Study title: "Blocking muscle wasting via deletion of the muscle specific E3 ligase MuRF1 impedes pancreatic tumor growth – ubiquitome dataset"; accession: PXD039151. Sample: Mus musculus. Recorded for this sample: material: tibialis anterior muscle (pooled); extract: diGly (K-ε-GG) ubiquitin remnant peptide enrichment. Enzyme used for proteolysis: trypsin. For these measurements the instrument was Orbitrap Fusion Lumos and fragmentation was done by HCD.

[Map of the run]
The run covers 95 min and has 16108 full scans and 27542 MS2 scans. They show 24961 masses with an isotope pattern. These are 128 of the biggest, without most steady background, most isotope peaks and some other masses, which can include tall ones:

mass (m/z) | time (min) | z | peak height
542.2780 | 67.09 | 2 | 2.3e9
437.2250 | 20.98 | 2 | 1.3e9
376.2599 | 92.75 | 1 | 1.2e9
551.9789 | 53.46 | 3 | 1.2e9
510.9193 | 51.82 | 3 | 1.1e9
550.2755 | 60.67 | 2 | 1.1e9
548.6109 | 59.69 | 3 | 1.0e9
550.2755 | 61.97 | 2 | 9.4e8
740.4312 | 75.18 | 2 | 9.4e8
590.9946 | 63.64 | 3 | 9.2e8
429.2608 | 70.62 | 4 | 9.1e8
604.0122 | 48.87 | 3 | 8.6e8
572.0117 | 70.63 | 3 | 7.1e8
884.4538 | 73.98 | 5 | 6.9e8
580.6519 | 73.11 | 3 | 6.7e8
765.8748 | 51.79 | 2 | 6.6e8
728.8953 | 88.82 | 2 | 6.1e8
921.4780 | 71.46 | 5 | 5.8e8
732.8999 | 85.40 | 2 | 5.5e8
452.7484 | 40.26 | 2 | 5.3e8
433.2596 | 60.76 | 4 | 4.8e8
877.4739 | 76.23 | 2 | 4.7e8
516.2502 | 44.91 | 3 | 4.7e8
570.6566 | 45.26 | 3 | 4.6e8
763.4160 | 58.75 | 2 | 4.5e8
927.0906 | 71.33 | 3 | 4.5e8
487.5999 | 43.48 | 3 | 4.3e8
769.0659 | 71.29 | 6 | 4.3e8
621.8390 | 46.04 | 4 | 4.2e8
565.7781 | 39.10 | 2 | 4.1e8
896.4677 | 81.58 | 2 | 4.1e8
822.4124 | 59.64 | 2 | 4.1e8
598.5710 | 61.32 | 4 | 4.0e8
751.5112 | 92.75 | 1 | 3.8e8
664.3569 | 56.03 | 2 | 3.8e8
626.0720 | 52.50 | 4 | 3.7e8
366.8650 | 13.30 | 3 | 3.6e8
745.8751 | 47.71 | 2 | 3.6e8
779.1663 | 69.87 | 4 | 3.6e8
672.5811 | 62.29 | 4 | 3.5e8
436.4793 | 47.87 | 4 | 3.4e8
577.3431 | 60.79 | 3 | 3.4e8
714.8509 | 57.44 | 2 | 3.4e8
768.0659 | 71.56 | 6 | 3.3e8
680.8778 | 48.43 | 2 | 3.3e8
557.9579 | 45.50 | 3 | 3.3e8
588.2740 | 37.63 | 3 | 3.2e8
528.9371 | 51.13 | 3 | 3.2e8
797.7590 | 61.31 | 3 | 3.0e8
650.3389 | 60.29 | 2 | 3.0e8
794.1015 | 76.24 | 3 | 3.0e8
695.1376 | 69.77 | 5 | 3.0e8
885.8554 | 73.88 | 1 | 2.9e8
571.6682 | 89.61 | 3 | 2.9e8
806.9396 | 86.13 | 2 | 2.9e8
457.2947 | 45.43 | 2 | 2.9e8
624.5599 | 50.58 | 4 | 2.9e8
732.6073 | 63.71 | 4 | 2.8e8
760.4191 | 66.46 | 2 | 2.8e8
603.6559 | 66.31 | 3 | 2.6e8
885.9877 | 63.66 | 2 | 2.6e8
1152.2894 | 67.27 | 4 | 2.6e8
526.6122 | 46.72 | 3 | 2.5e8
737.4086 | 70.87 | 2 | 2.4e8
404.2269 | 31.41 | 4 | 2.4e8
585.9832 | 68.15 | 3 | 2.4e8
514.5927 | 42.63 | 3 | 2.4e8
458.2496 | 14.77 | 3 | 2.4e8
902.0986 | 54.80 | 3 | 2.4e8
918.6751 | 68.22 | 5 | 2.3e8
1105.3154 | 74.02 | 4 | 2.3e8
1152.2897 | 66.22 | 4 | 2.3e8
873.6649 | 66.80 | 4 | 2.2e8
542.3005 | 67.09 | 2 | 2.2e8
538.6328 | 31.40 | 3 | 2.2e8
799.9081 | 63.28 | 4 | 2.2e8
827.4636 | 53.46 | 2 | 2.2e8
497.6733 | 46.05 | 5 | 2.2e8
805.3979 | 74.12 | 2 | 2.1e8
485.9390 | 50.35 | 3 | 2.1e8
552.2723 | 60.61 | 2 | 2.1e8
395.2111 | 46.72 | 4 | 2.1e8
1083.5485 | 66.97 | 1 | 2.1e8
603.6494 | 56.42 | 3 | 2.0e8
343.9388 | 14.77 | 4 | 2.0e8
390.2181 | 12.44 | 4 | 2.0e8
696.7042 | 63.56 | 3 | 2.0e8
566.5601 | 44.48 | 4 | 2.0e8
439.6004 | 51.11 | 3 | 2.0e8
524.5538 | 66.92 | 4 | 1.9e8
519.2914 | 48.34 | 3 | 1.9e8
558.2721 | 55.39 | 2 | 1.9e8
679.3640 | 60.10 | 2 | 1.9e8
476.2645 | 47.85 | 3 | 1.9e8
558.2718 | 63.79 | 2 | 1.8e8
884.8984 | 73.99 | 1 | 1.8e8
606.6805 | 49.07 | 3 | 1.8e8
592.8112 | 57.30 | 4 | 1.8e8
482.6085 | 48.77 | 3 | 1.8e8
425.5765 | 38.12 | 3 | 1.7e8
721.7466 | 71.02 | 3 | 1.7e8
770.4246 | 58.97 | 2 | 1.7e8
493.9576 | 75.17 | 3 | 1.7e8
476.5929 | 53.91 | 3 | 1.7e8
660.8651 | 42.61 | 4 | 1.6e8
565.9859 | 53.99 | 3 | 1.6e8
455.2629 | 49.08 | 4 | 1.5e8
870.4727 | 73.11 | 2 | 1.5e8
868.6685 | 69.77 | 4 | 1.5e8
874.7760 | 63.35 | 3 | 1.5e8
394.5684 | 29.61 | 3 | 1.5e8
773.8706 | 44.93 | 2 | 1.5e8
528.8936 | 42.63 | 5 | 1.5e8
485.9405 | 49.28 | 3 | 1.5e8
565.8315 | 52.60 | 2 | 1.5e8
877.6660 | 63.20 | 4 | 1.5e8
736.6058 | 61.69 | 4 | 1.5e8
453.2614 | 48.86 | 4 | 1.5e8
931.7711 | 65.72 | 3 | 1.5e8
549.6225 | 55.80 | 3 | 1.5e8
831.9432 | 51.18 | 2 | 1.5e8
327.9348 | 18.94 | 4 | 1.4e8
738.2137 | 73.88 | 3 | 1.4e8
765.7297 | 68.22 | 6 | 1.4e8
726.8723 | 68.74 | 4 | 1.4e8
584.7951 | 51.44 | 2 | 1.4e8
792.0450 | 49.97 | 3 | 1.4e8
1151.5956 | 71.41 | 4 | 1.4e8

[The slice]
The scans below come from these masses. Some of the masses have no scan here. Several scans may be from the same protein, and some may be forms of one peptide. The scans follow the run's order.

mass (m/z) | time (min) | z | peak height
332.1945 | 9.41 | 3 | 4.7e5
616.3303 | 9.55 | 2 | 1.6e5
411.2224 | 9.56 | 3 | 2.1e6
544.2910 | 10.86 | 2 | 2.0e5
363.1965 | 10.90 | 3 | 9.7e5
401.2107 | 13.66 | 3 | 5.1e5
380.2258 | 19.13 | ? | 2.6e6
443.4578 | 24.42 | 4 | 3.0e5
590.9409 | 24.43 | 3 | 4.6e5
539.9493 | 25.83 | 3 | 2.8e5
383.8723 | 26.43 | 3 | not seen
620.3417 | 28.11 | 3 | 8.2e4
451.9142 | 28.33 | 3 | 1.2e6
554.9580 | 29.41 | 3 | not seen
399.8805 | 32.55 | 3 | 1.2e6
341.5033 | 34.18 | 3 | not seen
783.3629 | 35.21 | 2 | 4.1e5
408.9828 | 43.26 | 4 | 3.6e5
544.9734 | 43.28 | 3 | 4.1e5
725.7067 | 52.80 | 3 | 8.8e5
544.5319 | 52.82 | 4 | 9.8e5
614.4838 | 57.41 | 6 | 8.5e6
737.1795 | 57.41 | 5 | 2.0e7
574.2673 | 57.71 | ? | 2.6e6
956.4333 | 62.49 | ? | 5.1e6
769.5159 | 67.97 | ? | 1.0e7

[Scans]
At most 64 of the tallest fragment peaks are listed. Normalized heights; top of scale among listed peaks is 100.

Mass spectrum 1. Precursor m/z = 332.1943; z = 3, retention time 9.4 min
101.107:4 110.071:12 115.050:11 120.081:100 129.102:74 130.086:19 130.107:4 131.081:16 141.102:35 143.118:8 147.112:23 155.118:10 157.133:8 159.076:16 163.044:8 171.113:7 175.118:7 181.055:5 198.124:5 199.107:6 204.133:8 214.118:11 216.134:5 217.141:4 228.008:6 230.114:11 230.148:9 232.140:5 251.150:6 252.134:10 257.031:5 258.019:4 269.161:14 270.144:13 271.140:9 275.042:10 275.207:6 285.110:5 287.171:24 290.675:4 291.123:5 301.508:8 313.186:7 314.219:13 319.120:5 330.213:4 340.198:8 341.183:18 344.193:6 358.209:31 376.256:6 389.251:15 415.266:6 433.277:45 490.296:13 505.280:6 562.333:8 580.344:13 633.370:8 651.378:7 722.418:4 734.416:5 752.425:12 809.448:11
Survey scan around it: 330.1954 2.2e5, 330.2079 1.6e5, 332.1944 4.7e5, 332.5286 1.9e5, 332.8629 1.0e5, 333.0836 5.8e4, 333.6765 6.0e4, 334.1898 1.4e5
Labelled peaks:
y1 +K: 147.112
y2 +K[GG]: 389.251
y3 +T: 490.296
b2 +KS: 216.134
b3 +A: 287.171
b4 +A: 358.209
b5 +F: 505.280
y1-H2O: 129.102
y1-NH3: 130.086
b2-H2O: 198.124
b2-NH3: 199.107
b3-H2O: 269.161
b3-NH3: 270.144
b4-H2O: 340.198
b4-NH3: 341.183
a1: 101.107
a4: 330.213
internal SAA: 230.114
Imm-F: 120.081
y1-H2O 13C: 130.107
First choice: KSAAFTK[GG]K (high)
Source protein: Myosin-binding protein C, fast-type (Mybpc2, Q5XKE0)

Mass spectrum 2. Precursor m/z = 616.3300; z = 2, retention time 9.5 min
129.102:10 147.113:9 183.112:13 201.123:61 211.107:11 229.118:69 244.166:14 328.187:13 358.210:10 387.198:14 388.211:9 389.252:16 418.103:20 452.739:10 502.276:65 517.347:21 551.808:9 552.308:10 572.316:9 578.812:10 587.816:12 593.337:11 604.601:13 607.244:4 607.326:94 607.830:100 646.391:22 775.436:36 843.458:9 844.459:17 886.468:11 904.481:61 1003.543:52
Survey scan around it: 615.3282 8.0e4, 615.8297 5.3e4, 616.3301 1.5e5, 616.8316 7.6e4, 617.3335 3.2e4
Labelled peaks:
y1 +K: 147.113
y2 +K[GG]: 389.252
y3 +K: 517.347
y4 +E: 646.391
y5 +E: 775.436
y6 +E: 904.481
y6++: 452.739
y7 +V: 1003.543
y7++: 502.276
y8++ +V: 551.808
b2 +EV: 229.118
b3 +V: 328.187
y1-H2O: 129.102
y6-H2O: 886.468
b2-H2O: 211.107
a2: 201.123
p-H2O++: 607.326
y8++ 13C: 552.308
p-H2O++ 13C: 607.830
First choice: EVVEEEKK[GG]K (fairly high)
Source protein: Myosin-binding protein C, fast-type (Mybpc2, Q5XKE0)

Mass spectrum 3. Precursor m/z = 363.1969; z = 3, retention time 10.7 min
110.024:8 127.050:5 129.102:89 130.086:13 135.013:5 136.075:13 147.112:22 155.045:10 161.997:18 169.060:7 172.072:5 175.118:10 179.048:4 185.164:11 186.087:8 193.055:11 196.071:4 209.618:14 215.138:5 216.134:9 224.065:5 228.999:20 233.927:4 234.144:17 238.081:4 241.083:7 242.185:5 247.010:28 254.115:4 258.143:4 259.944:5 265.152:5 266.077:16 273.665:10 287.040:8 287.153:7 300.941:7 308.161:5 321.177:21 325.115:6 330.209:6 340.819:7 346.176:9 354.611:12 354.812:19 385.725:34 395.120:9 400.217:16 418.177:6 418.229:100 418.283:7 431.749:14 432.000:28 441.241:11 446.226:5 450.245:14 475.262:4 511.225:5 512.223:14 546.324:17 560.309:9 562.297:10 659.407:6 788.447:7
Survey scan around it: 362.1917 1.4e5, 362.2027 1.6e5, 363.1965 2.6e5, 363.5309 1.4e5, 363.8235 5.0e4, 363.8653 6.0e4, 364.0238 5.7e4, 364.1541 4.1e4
Labelled peaks:
y1 +K: 147.112
y2 +S: 234.144
y3 +S: 321.177
y4 +P: 418.229
y4++: 209.618
y5 +K: 546.324
y5++: 273.665
y6 +I: 659.407
y6++: 330.209
y7 +E: 788.447
b2 +NG: 172.072
y1-H2O: 129.102
y1-NH3: 130.086
y2-H2O: 216.134
y4-H2O: 400.217
y5-NH3++: 265.152
y7-H2O++: 385.725
y8-NH3++: 450.245
b2-NH3: 155.045
First choice: NGQEIKPSSK (high)
Source protein: Myosin-binding protein C, fast-type (Mybpc2, Q5XKE0)

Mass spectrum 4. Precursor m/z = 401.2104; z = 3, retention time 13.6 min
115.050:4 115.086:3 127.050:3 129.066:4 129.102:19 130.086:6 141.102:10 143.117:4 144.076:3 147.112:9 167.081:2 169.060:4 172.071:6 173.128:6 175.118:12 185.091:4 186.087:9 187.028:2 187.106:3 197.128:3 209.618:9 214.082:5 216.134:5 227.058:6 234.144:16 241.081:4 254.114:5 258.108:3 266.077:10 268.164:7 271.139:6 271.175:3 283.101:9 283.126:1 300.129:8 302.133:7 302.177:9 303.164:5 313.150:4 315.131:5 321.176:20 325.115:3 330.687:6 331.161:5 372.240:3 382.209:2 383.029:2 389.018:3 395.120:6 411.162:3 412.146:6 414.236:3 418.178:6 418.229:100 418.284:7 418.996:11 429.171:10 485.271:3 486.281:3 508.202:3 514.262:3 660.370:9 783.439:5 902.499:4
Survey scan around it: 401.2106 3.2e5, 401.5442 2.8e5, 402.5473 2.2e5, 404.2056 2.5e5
Compared with scan 3, this peptide measures about 114.04 Da heavier. Recurring here: scan 3's b2, y1, y2, y3, y4 and y4++. Shifted by that mass, divided by the ion's charge: that scan's y5 to 660.370, y5++ to 330.687, y7 to 902.499.
Labelled peaks:
y1 +K: 147.112
y2 +S: 234.144
y3 +S: 321.176
y4 +P: 418.229
y4++: 209.618
y5 +K[GG]: 660.370
y5++: 330.687
y7 +EI: 902.499
b2 +NG: 172.071
b3 +Q: 300.129
b4 +E: 429.171
y1-H2O: 129.102
y1-NH3: 130.086
y2-H2O: 216.134
y3-H2O: 303.164
b3-NH3: 283.101
b4-H2O: 411.162
b4-NH3: 412.146
a2: 144.076
internal PS-H2O: 167.081
internal PS: 185.091
internal GQ: 186.087
internal QE: 258.108
internal GQE: 315.131
internal EIK[GG]: 485.271
internal K[GG]PSS: 514.262
First choice: NGQEIK[GG]PSSK (high)
Source protein: Myosin-binding protein C, fast-type (Mybpc2, Q5XKE0)

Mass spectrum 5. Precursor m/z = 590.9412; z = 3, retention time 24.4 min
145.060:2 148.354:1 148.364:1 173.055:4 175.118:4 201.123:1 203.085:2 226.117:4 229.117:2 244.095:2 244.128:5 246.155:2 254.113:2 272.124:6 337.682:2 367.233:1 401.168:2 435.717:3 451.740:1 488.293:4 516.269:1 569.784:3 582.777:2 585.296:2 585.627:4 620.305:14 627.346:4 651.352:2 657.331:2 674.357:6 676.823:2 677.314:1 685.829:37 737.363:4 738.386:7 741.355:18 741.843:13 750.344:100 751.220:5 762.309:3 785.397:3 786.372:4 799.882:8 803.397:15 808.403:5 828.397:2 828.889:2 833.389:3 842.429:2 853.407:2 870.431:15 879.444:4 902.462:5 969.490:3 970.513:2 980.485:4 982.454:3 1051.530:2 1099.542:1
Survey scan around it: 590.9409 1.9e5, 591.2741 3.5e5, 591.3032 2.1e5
Labelled peaks:
y1 +R: 175.118
y2 +A: 246.155
y3 +K[GG]: 488.293
y4 +Y: 651.352
y5 +S: 738.386
y6 +D: 853.407
y7 +E: 982.454
y8++ +R: 569.784
y9++ +T: 620.305
y10++ +M: 685.829
y11++ +E: 750.344
y12++ +V: 799.882
y13++ +G: 828.397
b2 +DG: 173.055
b3 +V: 272.124
b4 +E: 401.168
y10-H2O++: 676.823
y10-NH3++: 677.314
y11-NH3++: 741.843
b3-H2O: 254.113
a2: 145.060
a3: 244.128
internal VE-CO: 201.123
internal VE: 229.117
First choice: DGVEMTREDSYK[GG]AR (high)
Source protein: Myosin-binding protein C, fast-type (Mybpc2, Q5XKE0)
Further peaks fit a co-eluting peptide: VRELENEVENEQKR/3 at m/z 591.30, with b5 627.346, y5 674.357, y6 803.397, b7 870.431, y7 902.462

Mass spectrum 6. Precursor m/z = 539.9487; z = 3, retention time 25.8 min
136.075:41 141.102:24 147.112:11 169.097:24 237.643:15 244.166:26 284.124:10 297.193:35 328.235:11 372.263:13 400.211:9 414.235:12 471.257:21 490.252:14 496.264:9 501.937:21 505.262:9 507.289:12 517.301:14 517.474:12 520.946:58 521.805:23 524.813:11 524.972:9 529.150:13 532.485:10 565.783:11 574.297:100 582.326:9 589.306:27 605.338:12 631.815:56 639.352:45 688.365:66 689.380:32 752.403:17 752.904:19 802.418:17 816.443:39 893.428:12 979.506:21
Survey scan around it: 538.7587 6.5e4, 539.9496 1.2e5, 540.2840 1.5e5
Labelled peaks:
y1 +K: 147.112
y4++ +RGN: 237.643
y5 +D: 589.306
y6 +V: 688.365
y7 +Q: 816.443
y8 +Y: 979.506
y8++: 490.252
y10++ +PA: 574.297
y11++ +D: 631.815
b3 +K[GG]LD: 471.257
b5 +PA: 639.352
b6 +Y: 802.418
y7-NH3++: 400.211
y10-NH3++: 565.783
a2: 328.235
internal PA-CO: 141.102
internal PA: 169.097
internal DPA: 284.124
Imm-Y: 136.075
First choice: K[GG]LDPAYQVDRGNK (high)
Source protein: Myosin-binding protein C, fast-type (Mybpc2, Q5XKE0)

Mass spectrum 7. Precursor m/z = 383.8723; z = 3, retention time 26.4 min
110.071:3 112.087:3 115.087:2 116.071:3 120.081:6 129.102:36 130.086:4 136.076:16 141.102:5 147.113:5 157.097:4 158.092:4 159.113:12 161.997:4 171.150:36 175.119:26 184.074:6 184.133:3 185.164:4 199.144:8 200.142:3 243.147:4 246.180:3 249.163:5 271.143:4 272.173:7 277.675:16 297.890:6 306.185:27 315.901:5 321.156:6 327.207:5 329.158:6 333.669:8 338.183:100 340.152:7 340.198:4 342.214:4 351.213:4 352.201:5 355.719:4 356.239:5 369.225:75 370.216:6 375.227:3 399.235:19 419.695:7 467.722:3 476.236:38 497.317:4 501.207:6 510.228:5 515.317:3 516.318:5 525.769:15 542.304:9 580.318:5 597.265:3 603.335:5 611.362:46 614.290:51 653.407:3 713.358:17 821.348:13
Labelled peaks:
y1 +R: 175.119
y2 +Y: 338.183
y4 +GD: 510.228
y5++ +R: 333.669
y7++ +GD: 419.695
y8++ +L: 476.236
y9++ +V: 525.769
b2 +VV: 199.144
y1-NH3: 158.092
y2-NH3: 321.156
y7-NH3: 821.348
y8-NH3++: 467.722
b7-H2O++: 340.198
a2: 171.150
internal GDR: 329.158
Imm-R-NH3: 112.087
Imm-Y: 136.076
First choice: VVLGDRGDYR (high)
Source protein: Myosin-binding protein C, fast-type (Mybpc2, Q5XKE0)

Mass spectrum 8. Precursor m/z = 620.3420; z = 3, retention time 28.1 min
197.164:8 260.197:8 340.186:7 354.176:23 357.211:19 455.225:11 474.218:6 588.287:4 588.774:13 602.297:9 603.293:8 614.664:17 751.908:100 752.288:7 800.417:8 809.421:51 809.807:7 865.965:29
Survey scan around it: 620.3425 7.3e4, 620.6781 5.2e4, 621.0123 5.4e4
Labelled peaks:
y2 +IK: 260.197
y12++: 751.908
y13++ +D: 809.421
y14++ +L: 865.965
b3 +KLD: 357.211
b13++: 800.417
b3-NH3: 340.186
p-NH3+++: 614.664
First choice: KLDPAYQVDRGNK[GG]IK (fairly high)
Source protein: Myosin-binding protein C, fast-type (Mybpc2, Q5XKE0)

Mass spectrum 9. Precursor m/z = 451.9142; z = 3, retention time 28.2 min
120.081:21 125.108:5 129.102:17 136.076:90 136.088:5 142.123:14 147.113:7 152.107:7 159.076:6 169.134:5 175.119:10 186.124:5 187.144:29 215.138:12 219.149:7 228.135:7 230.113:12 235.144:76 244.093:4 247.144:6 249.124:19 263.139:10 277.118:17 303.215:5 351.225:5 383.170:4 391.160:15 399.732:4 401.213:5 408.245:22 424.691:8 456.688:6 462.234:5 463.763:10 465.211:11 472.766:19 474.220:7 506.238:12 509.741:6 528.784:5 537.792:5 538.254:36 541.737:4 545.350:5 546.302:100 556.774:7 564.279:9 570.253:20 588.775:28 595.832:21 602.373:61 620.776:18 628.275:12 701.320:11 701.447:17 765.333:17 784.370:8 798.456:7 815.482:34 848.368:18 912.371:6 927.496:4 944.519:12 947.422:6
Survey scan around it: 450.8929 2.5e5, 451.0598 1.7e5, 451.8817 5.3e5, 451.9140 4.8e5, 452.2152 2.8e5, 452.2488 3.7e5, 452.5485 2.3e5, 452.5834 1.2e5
Labelled peaks:
y1 +R: 175.119
y2 +K: 303.215
y3 +K[GG]: 545.350
y4 +G: 602.373
y5 +V: 701.447
y5++: 351.225
y6 +N: 815.482
y6++: 408.245
y7 +E: 944.519
y7++: 472.766
y8++ +F: 546.302
y9++ +V: 595.832
b2 +YV: 263.139
y6-NH3: 798.456
y6-NH3++: 399.732
y7-NH3: 927.496
y7-H2O++: 463.763
y8-NH3++: 537.792
a2: 235.144
internal VF-CO: 219.149
internal EN: 244.093
internal VF: 247.144
internal FE-CO: 249.124
internal FE: 277.118
internal FEN: 391.160
Imm-F: 120.081
Imm-Y: 136.076
First choice: YVFENVGK[GG]KR (fairly high); alternatively YVFENVGKK[GG]R (very low)
Positional isomers that this scan does not fully resolve.
Source protein: Myosin-binding protein C, fast-type (Mybpc2, Q5XKE0)
Further peaks fit a co-eluting peptide: LTGAVM[Oxidation]HYGNM[Oxidation]K/3 at m/z 451.88, with y1 147.113, b2 215.138, y4 465.211, y5 628.275, y6 765.333, y7 912.371

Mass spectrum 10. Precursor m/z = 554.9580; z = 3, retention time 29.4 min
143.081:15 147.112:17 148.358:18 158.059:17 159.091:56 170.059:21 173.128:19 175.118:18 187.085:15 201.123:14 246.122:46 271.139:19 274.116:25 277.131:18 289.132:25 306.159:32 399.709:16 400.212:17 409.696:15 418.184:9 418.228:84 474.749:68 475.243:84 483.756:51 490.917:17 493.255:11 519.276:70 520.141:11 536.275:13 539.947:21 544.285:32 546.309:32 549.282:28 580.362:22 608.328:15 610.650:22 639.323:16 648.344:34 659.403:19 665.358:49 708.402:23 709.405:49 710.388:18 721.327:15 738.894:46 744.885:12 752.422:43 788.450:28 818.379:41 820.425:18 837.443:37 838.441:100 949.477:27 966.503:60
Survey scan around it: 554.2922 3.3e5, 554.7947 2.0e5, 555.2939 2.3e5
Compared with scan 3, the neutral mass is about 575.28 Da heavier. Recurring here: that scan's y1, y4, y6 and y7.
Labelled peaks:
y1 +K: 147.112
y4 +PSS: 418.228
y6 +IK: 659.403
y7 +E: 788.450
y10++ +NGQ: 544.285
y11++ +K[GG]: 665.358
y12++ +F: 738.894
y4-H2O: 400.212
a2: 306.159
p-NH3+++: 549.282
Imm-W: 159.091
First choice: WFK[GG]NGQEIKPSSK (high)
Source protein: Myosin-binding protein C, fast-type (Mybpc2, Q5XKE0)

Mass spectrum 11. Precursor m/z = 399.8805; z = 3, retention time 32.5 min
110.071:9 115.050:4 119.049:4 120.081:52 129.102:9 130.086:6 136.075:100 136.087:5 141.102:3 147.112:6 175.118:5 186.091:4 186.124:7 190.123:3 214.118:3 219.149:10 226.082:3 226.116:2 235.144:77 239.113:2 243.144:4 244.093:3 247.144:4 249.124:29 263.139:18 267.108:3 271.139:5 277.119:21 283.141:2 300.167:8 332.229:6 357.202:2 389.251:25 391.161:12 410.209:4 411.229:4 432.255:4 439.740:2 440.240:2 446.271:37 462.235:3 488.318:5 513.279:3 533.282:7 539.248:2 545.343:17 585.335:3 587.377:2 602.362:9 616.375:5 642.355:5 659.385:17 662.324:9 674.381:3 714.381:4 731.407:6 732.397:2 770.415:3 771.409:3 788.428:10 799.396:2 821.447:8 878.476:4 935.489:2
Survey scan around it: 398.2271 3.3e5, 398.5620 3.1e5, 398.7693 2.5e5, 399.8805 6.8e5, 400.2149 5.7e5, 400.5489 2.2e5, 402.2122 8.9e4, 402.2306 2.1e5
Compared with scan 9, this peptide measures about 156.10 Da lighter. The peaks in common include that scan's b2. Moved by the same mass: that scan's y2 to 147.112 (y1 here), y3 to 389.251 (y2 here), y4 to 446.271 (y3 here), y5 to 545.343 (y4 here), y6 to 659.385 (y5 here).
Labelled peaks:
y1 +K: 147.112
y2 +K[GG]: 389.251
y3 +G: 446.271
y4 +V: 545.343
y5 +N: 659.385
y6 +E: 788.428
y7 +F: 935.489
b2 +YV: 263.139
b3 +F: 410.209
b4 +E: 539.248
y1-H2O: 129.102
y1-NH3: 130.086
y5-NH3: 642.355
y6-H2O: 770.415
y6-NH3: 771.409
a2: 235.144
internal NV-CO: 186.124
internal NV: 214.118
internal VF-CO: 219.149
internal EN-H2O: 226.082
internal EN: 244.093
internal VF: 247.144
internal FE-CO: 249.124
internal NVG: 271.139
internal FE: 277.119
internal GK[GG]: 300.167
internal FEN: 391.161
internal NVGK[GG]: 513.279
Imm-F: 120.081
Imm-Y: 136.075
First choice: YVFENVGK[GG]K (high)
Source protein: Myosin-binding protein C, fast-type (Mybpc2, Q5XKE0)

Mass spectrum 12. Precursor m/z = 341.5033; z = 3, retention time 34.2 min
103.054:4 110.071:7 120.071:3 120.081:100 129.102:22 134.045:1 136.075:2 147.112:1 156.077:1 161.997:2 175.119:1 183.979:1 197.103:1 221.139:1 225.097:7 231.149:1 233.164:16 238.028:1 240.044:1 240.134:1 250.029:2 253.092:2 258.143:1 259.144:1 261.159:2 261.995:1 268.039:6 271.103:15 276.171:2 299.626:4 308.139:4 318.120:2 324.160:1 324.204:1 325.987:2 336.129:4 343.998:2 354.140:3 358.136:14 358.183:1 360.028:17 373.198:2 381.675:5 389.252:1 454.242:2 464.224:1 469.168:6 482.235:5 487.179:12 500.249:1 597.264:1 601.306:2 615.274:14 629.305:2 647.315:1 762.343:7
Labelled peaks:
y1 +D: 134.045
y2 +H: 271.103
y3 +S: 358.136
y4 +E: 487.179
y5 +K: 615.274
y5++: 308.139
y6 +F: 762.343
y6++: 381.675
b2 +FI: 261.159
y2-H2O: 253.092
y4-H2O: 469.168
y5-H2O: 597.264
y5-NH3++: 299.626
a2: 233.164
internal SH-CO: 197.103
internal SH: 225.097
internal KE-H2O: 240.134
internal KE: 258.143
internal FK: 276.171
internal ESH-H2O: 336.129
internal ESH: 354.140
internal IFK: 389.252
internal KESH: 482.235
Imm-H: 110.071
Imm-F: 120.081
First choice: FIFKESHD (high)
Source protein: Myosin-binding protein C, fast-type (Mybpc2, Q5XKE0)

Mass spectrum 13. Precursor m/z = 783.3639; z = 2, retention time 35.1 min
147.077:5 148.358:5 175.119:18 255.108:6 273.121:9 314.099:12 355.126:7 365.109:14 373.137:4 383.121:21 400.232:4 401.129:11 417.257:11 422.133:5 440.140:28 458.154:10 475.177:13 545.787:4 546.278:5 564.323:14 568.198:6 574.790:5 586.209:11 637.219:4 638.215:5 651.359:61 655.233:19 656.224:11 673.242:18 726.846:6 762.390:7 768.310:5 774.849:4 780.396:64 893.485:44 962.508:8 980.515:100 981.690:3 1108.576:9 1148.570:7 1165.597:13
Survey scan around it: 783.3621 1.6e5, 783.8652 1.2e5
Labelled peaks:
y1 +R: 175.119
y2 +K[GG]: 417.257
y3 +F: 564.323
y4 +S: 651.359
y5 +E: 780.396
y6 +L: 893.485
y7 +S: 980.515
y8 +Q: 1108.576
y9 +G: 1165.597
b3 +[Gln->pyro-Glu]-QDS: 314.099
b4 +S: 401.129
b5 +G: 458.154
b6 +Q: 586.209
b7 +S: 673.242
y2-NH3: 400.232
y5-H2O: 762.390
y7-H2O: 962.508
y8-H2O++: 545.787
y8-NH3++: 546.278
y9-NH3: 1148.570
y9-NH3++: 574.790
b4-H2O: 383.121
b5-H2O: 440.140
b6-H2O: 568.198
b7-H2O: 655.233
b7-NH3: 656.224
b8-H2O: 768.310
a4: 373.137
p-NH3++: 774.849
internal SGQ-H2O: 255.108
internal SGQ: 273.121
First choice: [Gln->pyro-Glu]-QDSSGQSLESFK[GG]R (high)
Source protein: Myosin-binding protein C, fast-type (Mybpc2, Q5XKE0)

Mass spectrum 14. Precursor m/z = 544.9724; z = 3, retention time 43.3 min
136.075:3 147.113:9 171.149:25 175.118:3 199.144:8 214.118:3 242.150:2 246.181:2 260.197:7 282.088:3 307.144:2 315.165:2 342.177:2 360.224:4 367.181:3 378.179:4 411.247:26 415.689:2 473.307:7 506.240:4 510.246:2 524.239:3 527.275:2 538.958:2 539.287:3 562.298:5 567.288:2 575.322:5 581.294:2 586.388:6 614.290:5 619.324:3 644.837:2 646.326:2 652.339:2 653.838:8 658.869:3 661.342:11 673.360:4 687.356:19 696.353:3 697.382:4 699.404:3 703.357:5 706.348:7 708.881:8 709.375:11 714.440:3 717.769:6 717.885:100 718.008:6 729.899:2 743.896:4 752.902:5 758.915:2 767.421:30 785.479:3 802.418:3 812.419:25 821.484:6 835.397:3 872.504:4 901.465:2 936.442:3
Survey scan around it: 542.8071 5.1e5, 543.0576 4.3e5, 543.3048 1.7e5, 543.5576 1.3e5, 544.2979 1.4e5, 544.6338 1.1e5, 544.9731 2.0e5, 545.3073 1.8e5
Compared with scan 7, this peptide measures about 483.30 Da heavier. The peaks in common include that scan's b2. Moved by the same mass, divided by the ion's charge: scan 7's y2 to 821.484 (y6 here), y5++ to 575.322 (y9++ here), y7++ to 661.342 (y11++ here), y8++ to 717.885 (y12++ here), y9++ to 767.421 (y13++ here).
Labelled peaks:
y1 +K: 147.113
y2 +I: 260.197
y6: 821.484
y6++: 411.247
y9++ +RGD: 575.322
y11++ +GD: 661.342
y12++ +L: 717.885
y13++ +V: 767.421
b2 +VV: 199.144
b8: 812.419
b12++: 687.356
b13++ +I: 743.896
y11-H2O++: 652.339
y12-H2O++: 708.881
y12-NH3++: 709.375
y13-NH3++: 758.915
a2: 171.149
internal YRLE: 562.298
Imm-Y: 136.075
First choice: VVLGDRGDYRLEIK (high)
Source protein: Myosin-binding protein C, fast-type (Mybpc2, Q5XKE0)

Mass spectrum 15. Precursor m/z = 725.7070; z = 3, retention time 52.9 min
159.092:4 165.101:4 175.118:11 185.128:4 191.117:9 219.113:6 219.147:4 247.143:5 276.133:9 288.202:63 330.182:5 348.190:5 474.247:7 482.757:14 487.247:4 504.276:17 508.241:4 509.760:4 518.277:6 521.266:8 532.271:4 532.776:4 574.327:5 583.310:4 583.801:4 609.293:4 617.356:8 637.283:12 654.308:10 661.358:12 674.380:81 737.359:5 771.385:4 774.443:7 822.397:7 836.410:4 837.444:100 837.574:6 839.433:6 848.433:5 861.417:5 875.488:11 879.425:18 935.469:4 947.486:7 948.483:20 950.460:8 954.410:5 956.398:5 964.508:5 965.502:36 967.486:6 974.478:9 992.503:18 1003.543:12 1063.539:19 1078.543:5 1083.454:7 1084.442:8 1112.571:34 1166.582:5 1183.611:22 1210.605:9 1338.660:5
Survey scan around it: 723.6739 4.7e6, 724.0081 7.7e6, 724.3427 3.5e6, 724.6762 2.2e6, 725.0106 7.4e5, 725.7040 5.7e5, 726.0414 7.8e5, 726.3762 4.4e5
Labelled peaks:
y1 +R: 175.118
y2 +L: 288.202
y4 +TD: 504.276
y5 +I: 617.356
y6 +G: 674.380
y7 +Y: 837.444
y8 +Q: 965.502
y9 +F: 1112.571
y10 +A: 1183.611
b4: 508.241
b5 +E: 637.283
b6 +K[GG]: 879.425
b7 +I: 992.503
b8 +A: 1063.539
b8++: 532.271
b9 +F: 1210.605
b10 +Q: 1338.660
y4-NH3: 487.247
y8-H2O: 947.486
y8-NH3: 948.483
y8-H2O++: 474.247
y10-NH3: 1166.582
a7: 964.508
internal IA: 185.128
internal AF-CO: 191.117
internal AF: 219.113
internal FQ: 276.133
b8++ 13C: 532.776
First choice: KSEYEK[GG]IAFQYGITDLR (high)
Source protein: Myosin-binding protein C, fast-type (Mybpc2, Q5XKE0)

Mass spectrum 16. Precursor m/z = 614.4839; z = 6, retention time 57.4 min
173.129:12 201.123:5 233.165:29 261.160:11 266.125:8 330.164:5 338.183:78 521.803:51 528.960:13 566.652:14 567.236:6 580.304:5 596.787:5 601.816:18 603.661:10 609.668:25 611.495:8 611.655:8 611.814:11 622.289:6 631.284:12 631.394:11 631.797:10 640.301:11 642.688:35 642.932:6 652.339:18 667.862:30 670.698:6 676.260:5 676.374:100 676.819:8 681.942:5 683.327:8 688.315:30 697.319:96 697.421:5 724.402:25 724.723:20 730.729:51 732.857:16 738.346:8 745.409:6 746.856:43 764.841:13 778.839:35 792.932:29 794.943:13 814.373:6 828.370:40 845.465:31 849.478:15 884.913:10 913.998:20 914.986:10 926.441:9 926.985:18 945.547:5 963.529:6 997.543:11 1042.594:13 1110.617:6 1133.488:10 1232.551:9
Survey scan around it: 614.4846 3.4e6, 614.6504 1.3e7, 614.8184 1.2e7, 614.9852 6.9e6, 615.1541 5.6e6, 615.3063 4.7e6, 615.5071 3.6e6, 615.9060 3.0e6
Labelled peaks:
y2 +YR: 338.183
y12++: 667.862
y13++ +I: 724.402
y14++ +H: 792.932
y14+++: 528.960
y15++ +L: 849.478
y15+++: 566.652
y16++ +E: 913.998
y16+++: 609.668
y17++ +V: 963.529
y17+++: 642.688
y18+++ +T: 676.374
y19+++ +Y: 730.729
b2 +FI: 261.160
b10++: 596.787
b11++ +S: 640.301
b12++ +N: 697.319
b13++ +V: 746.856
b11-NH3++: 631.797
b12-H2O++: 688.315
b13-NH3++: 738.346
a2: 233.165
p-NH3^6: 611.655
internal TV-CO: 173.129
internal TV: 201.123
internal TVE: 330.164
First choice: FIFKESHDSTSNVYTVELHIGKVVLGDRGDYR (fairly high)
Source protein: Myosin-binding protein C, fast-type (Mybpc2, Q5XKE0)

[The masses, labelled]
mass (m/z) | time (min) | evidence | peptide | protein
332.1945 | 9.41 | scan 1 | KSAAFTK[GG]K | Mybpc2
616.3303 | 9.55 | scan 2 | EVVEEEKK[GG]K | Mybpc2
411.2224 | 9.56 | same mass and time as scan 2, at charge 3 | EVVEEEKK[GG]K | Mybpc2
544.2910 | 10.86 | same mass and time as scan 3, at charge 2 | NGQEIKPSSK | Mybpc2
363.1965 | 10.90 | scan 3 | NGQEIKPSSK | Mybpc2
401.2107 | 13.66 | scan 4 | NGQEIK[GG]PSSK | Mybpc2
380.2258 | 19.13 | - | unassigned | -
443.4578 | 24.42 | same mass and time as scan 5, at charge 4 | DGVEMTREDSYK[GG]AR | Mybpc2
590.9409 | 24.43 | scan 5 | DGVEMTREDSYK[GG]AR | Mybpc2
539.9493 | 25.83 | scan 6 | K[GG]LDPAYQVDRGNK | Mybpc2
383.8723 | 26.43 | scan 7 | VVLGDRGDYR | Mybpc2
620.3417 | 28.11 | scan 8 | KLDPAYQVDRGNK[GG]IK | Mybpc2
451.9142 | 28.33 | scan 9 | YVFENVGK[GG]KR (site uncertain) | Mybpc2
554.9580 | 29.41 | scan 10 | WFK[GG]NGQEIKPSSK | Mybpc2
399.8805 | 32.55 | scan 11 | YVFENVGK[GG]K | Mybpc2
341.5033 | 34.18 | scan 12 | FIFKESHD | Mybpc2
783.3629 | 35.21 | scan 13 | [Gln->pyro-Glu]-QDSSGQSLESFK[GG]R | Mybpc2
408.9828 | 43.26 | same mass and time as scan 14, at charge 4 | VVLGDRGDYRLEIK | Mybpc2
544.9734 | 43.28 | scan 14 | VVLGDRGDYRLEIK | Mybpc2
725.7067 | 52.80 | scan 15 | KSEYEK[GG]IAFQYGITDLR | Mybpc2
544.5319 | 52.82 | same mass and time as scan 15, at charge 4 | KSEYEK[GG]IAFQYGITDLR | Mybpc2
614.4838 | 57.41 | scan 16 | FIFKESHDSTSNVYTVELHIGKVVLGDRGDYR | Mybpc2
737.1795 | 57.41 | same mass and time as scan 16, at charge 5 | FIFKESHDSTSNVYTVELHIGKVVLGDRGDYR | Mybpc2
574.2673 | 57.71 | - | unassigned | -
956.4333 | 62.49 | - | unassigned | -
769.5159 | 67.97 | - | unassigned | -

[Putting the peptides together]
- Scans 1, 2, 3, 4, 5, 6, 7, 8, 9, 10, 11, 12, 13, 14, 15 and 16: 15 peptides of Myosin-binding protein C, fast-type (Mybpc2, Q5XKE0). These scans cover residues 100-135, 154-166, 188-196, 218-234, 249-270, 284-306 and 376-389 of its 1136 residues.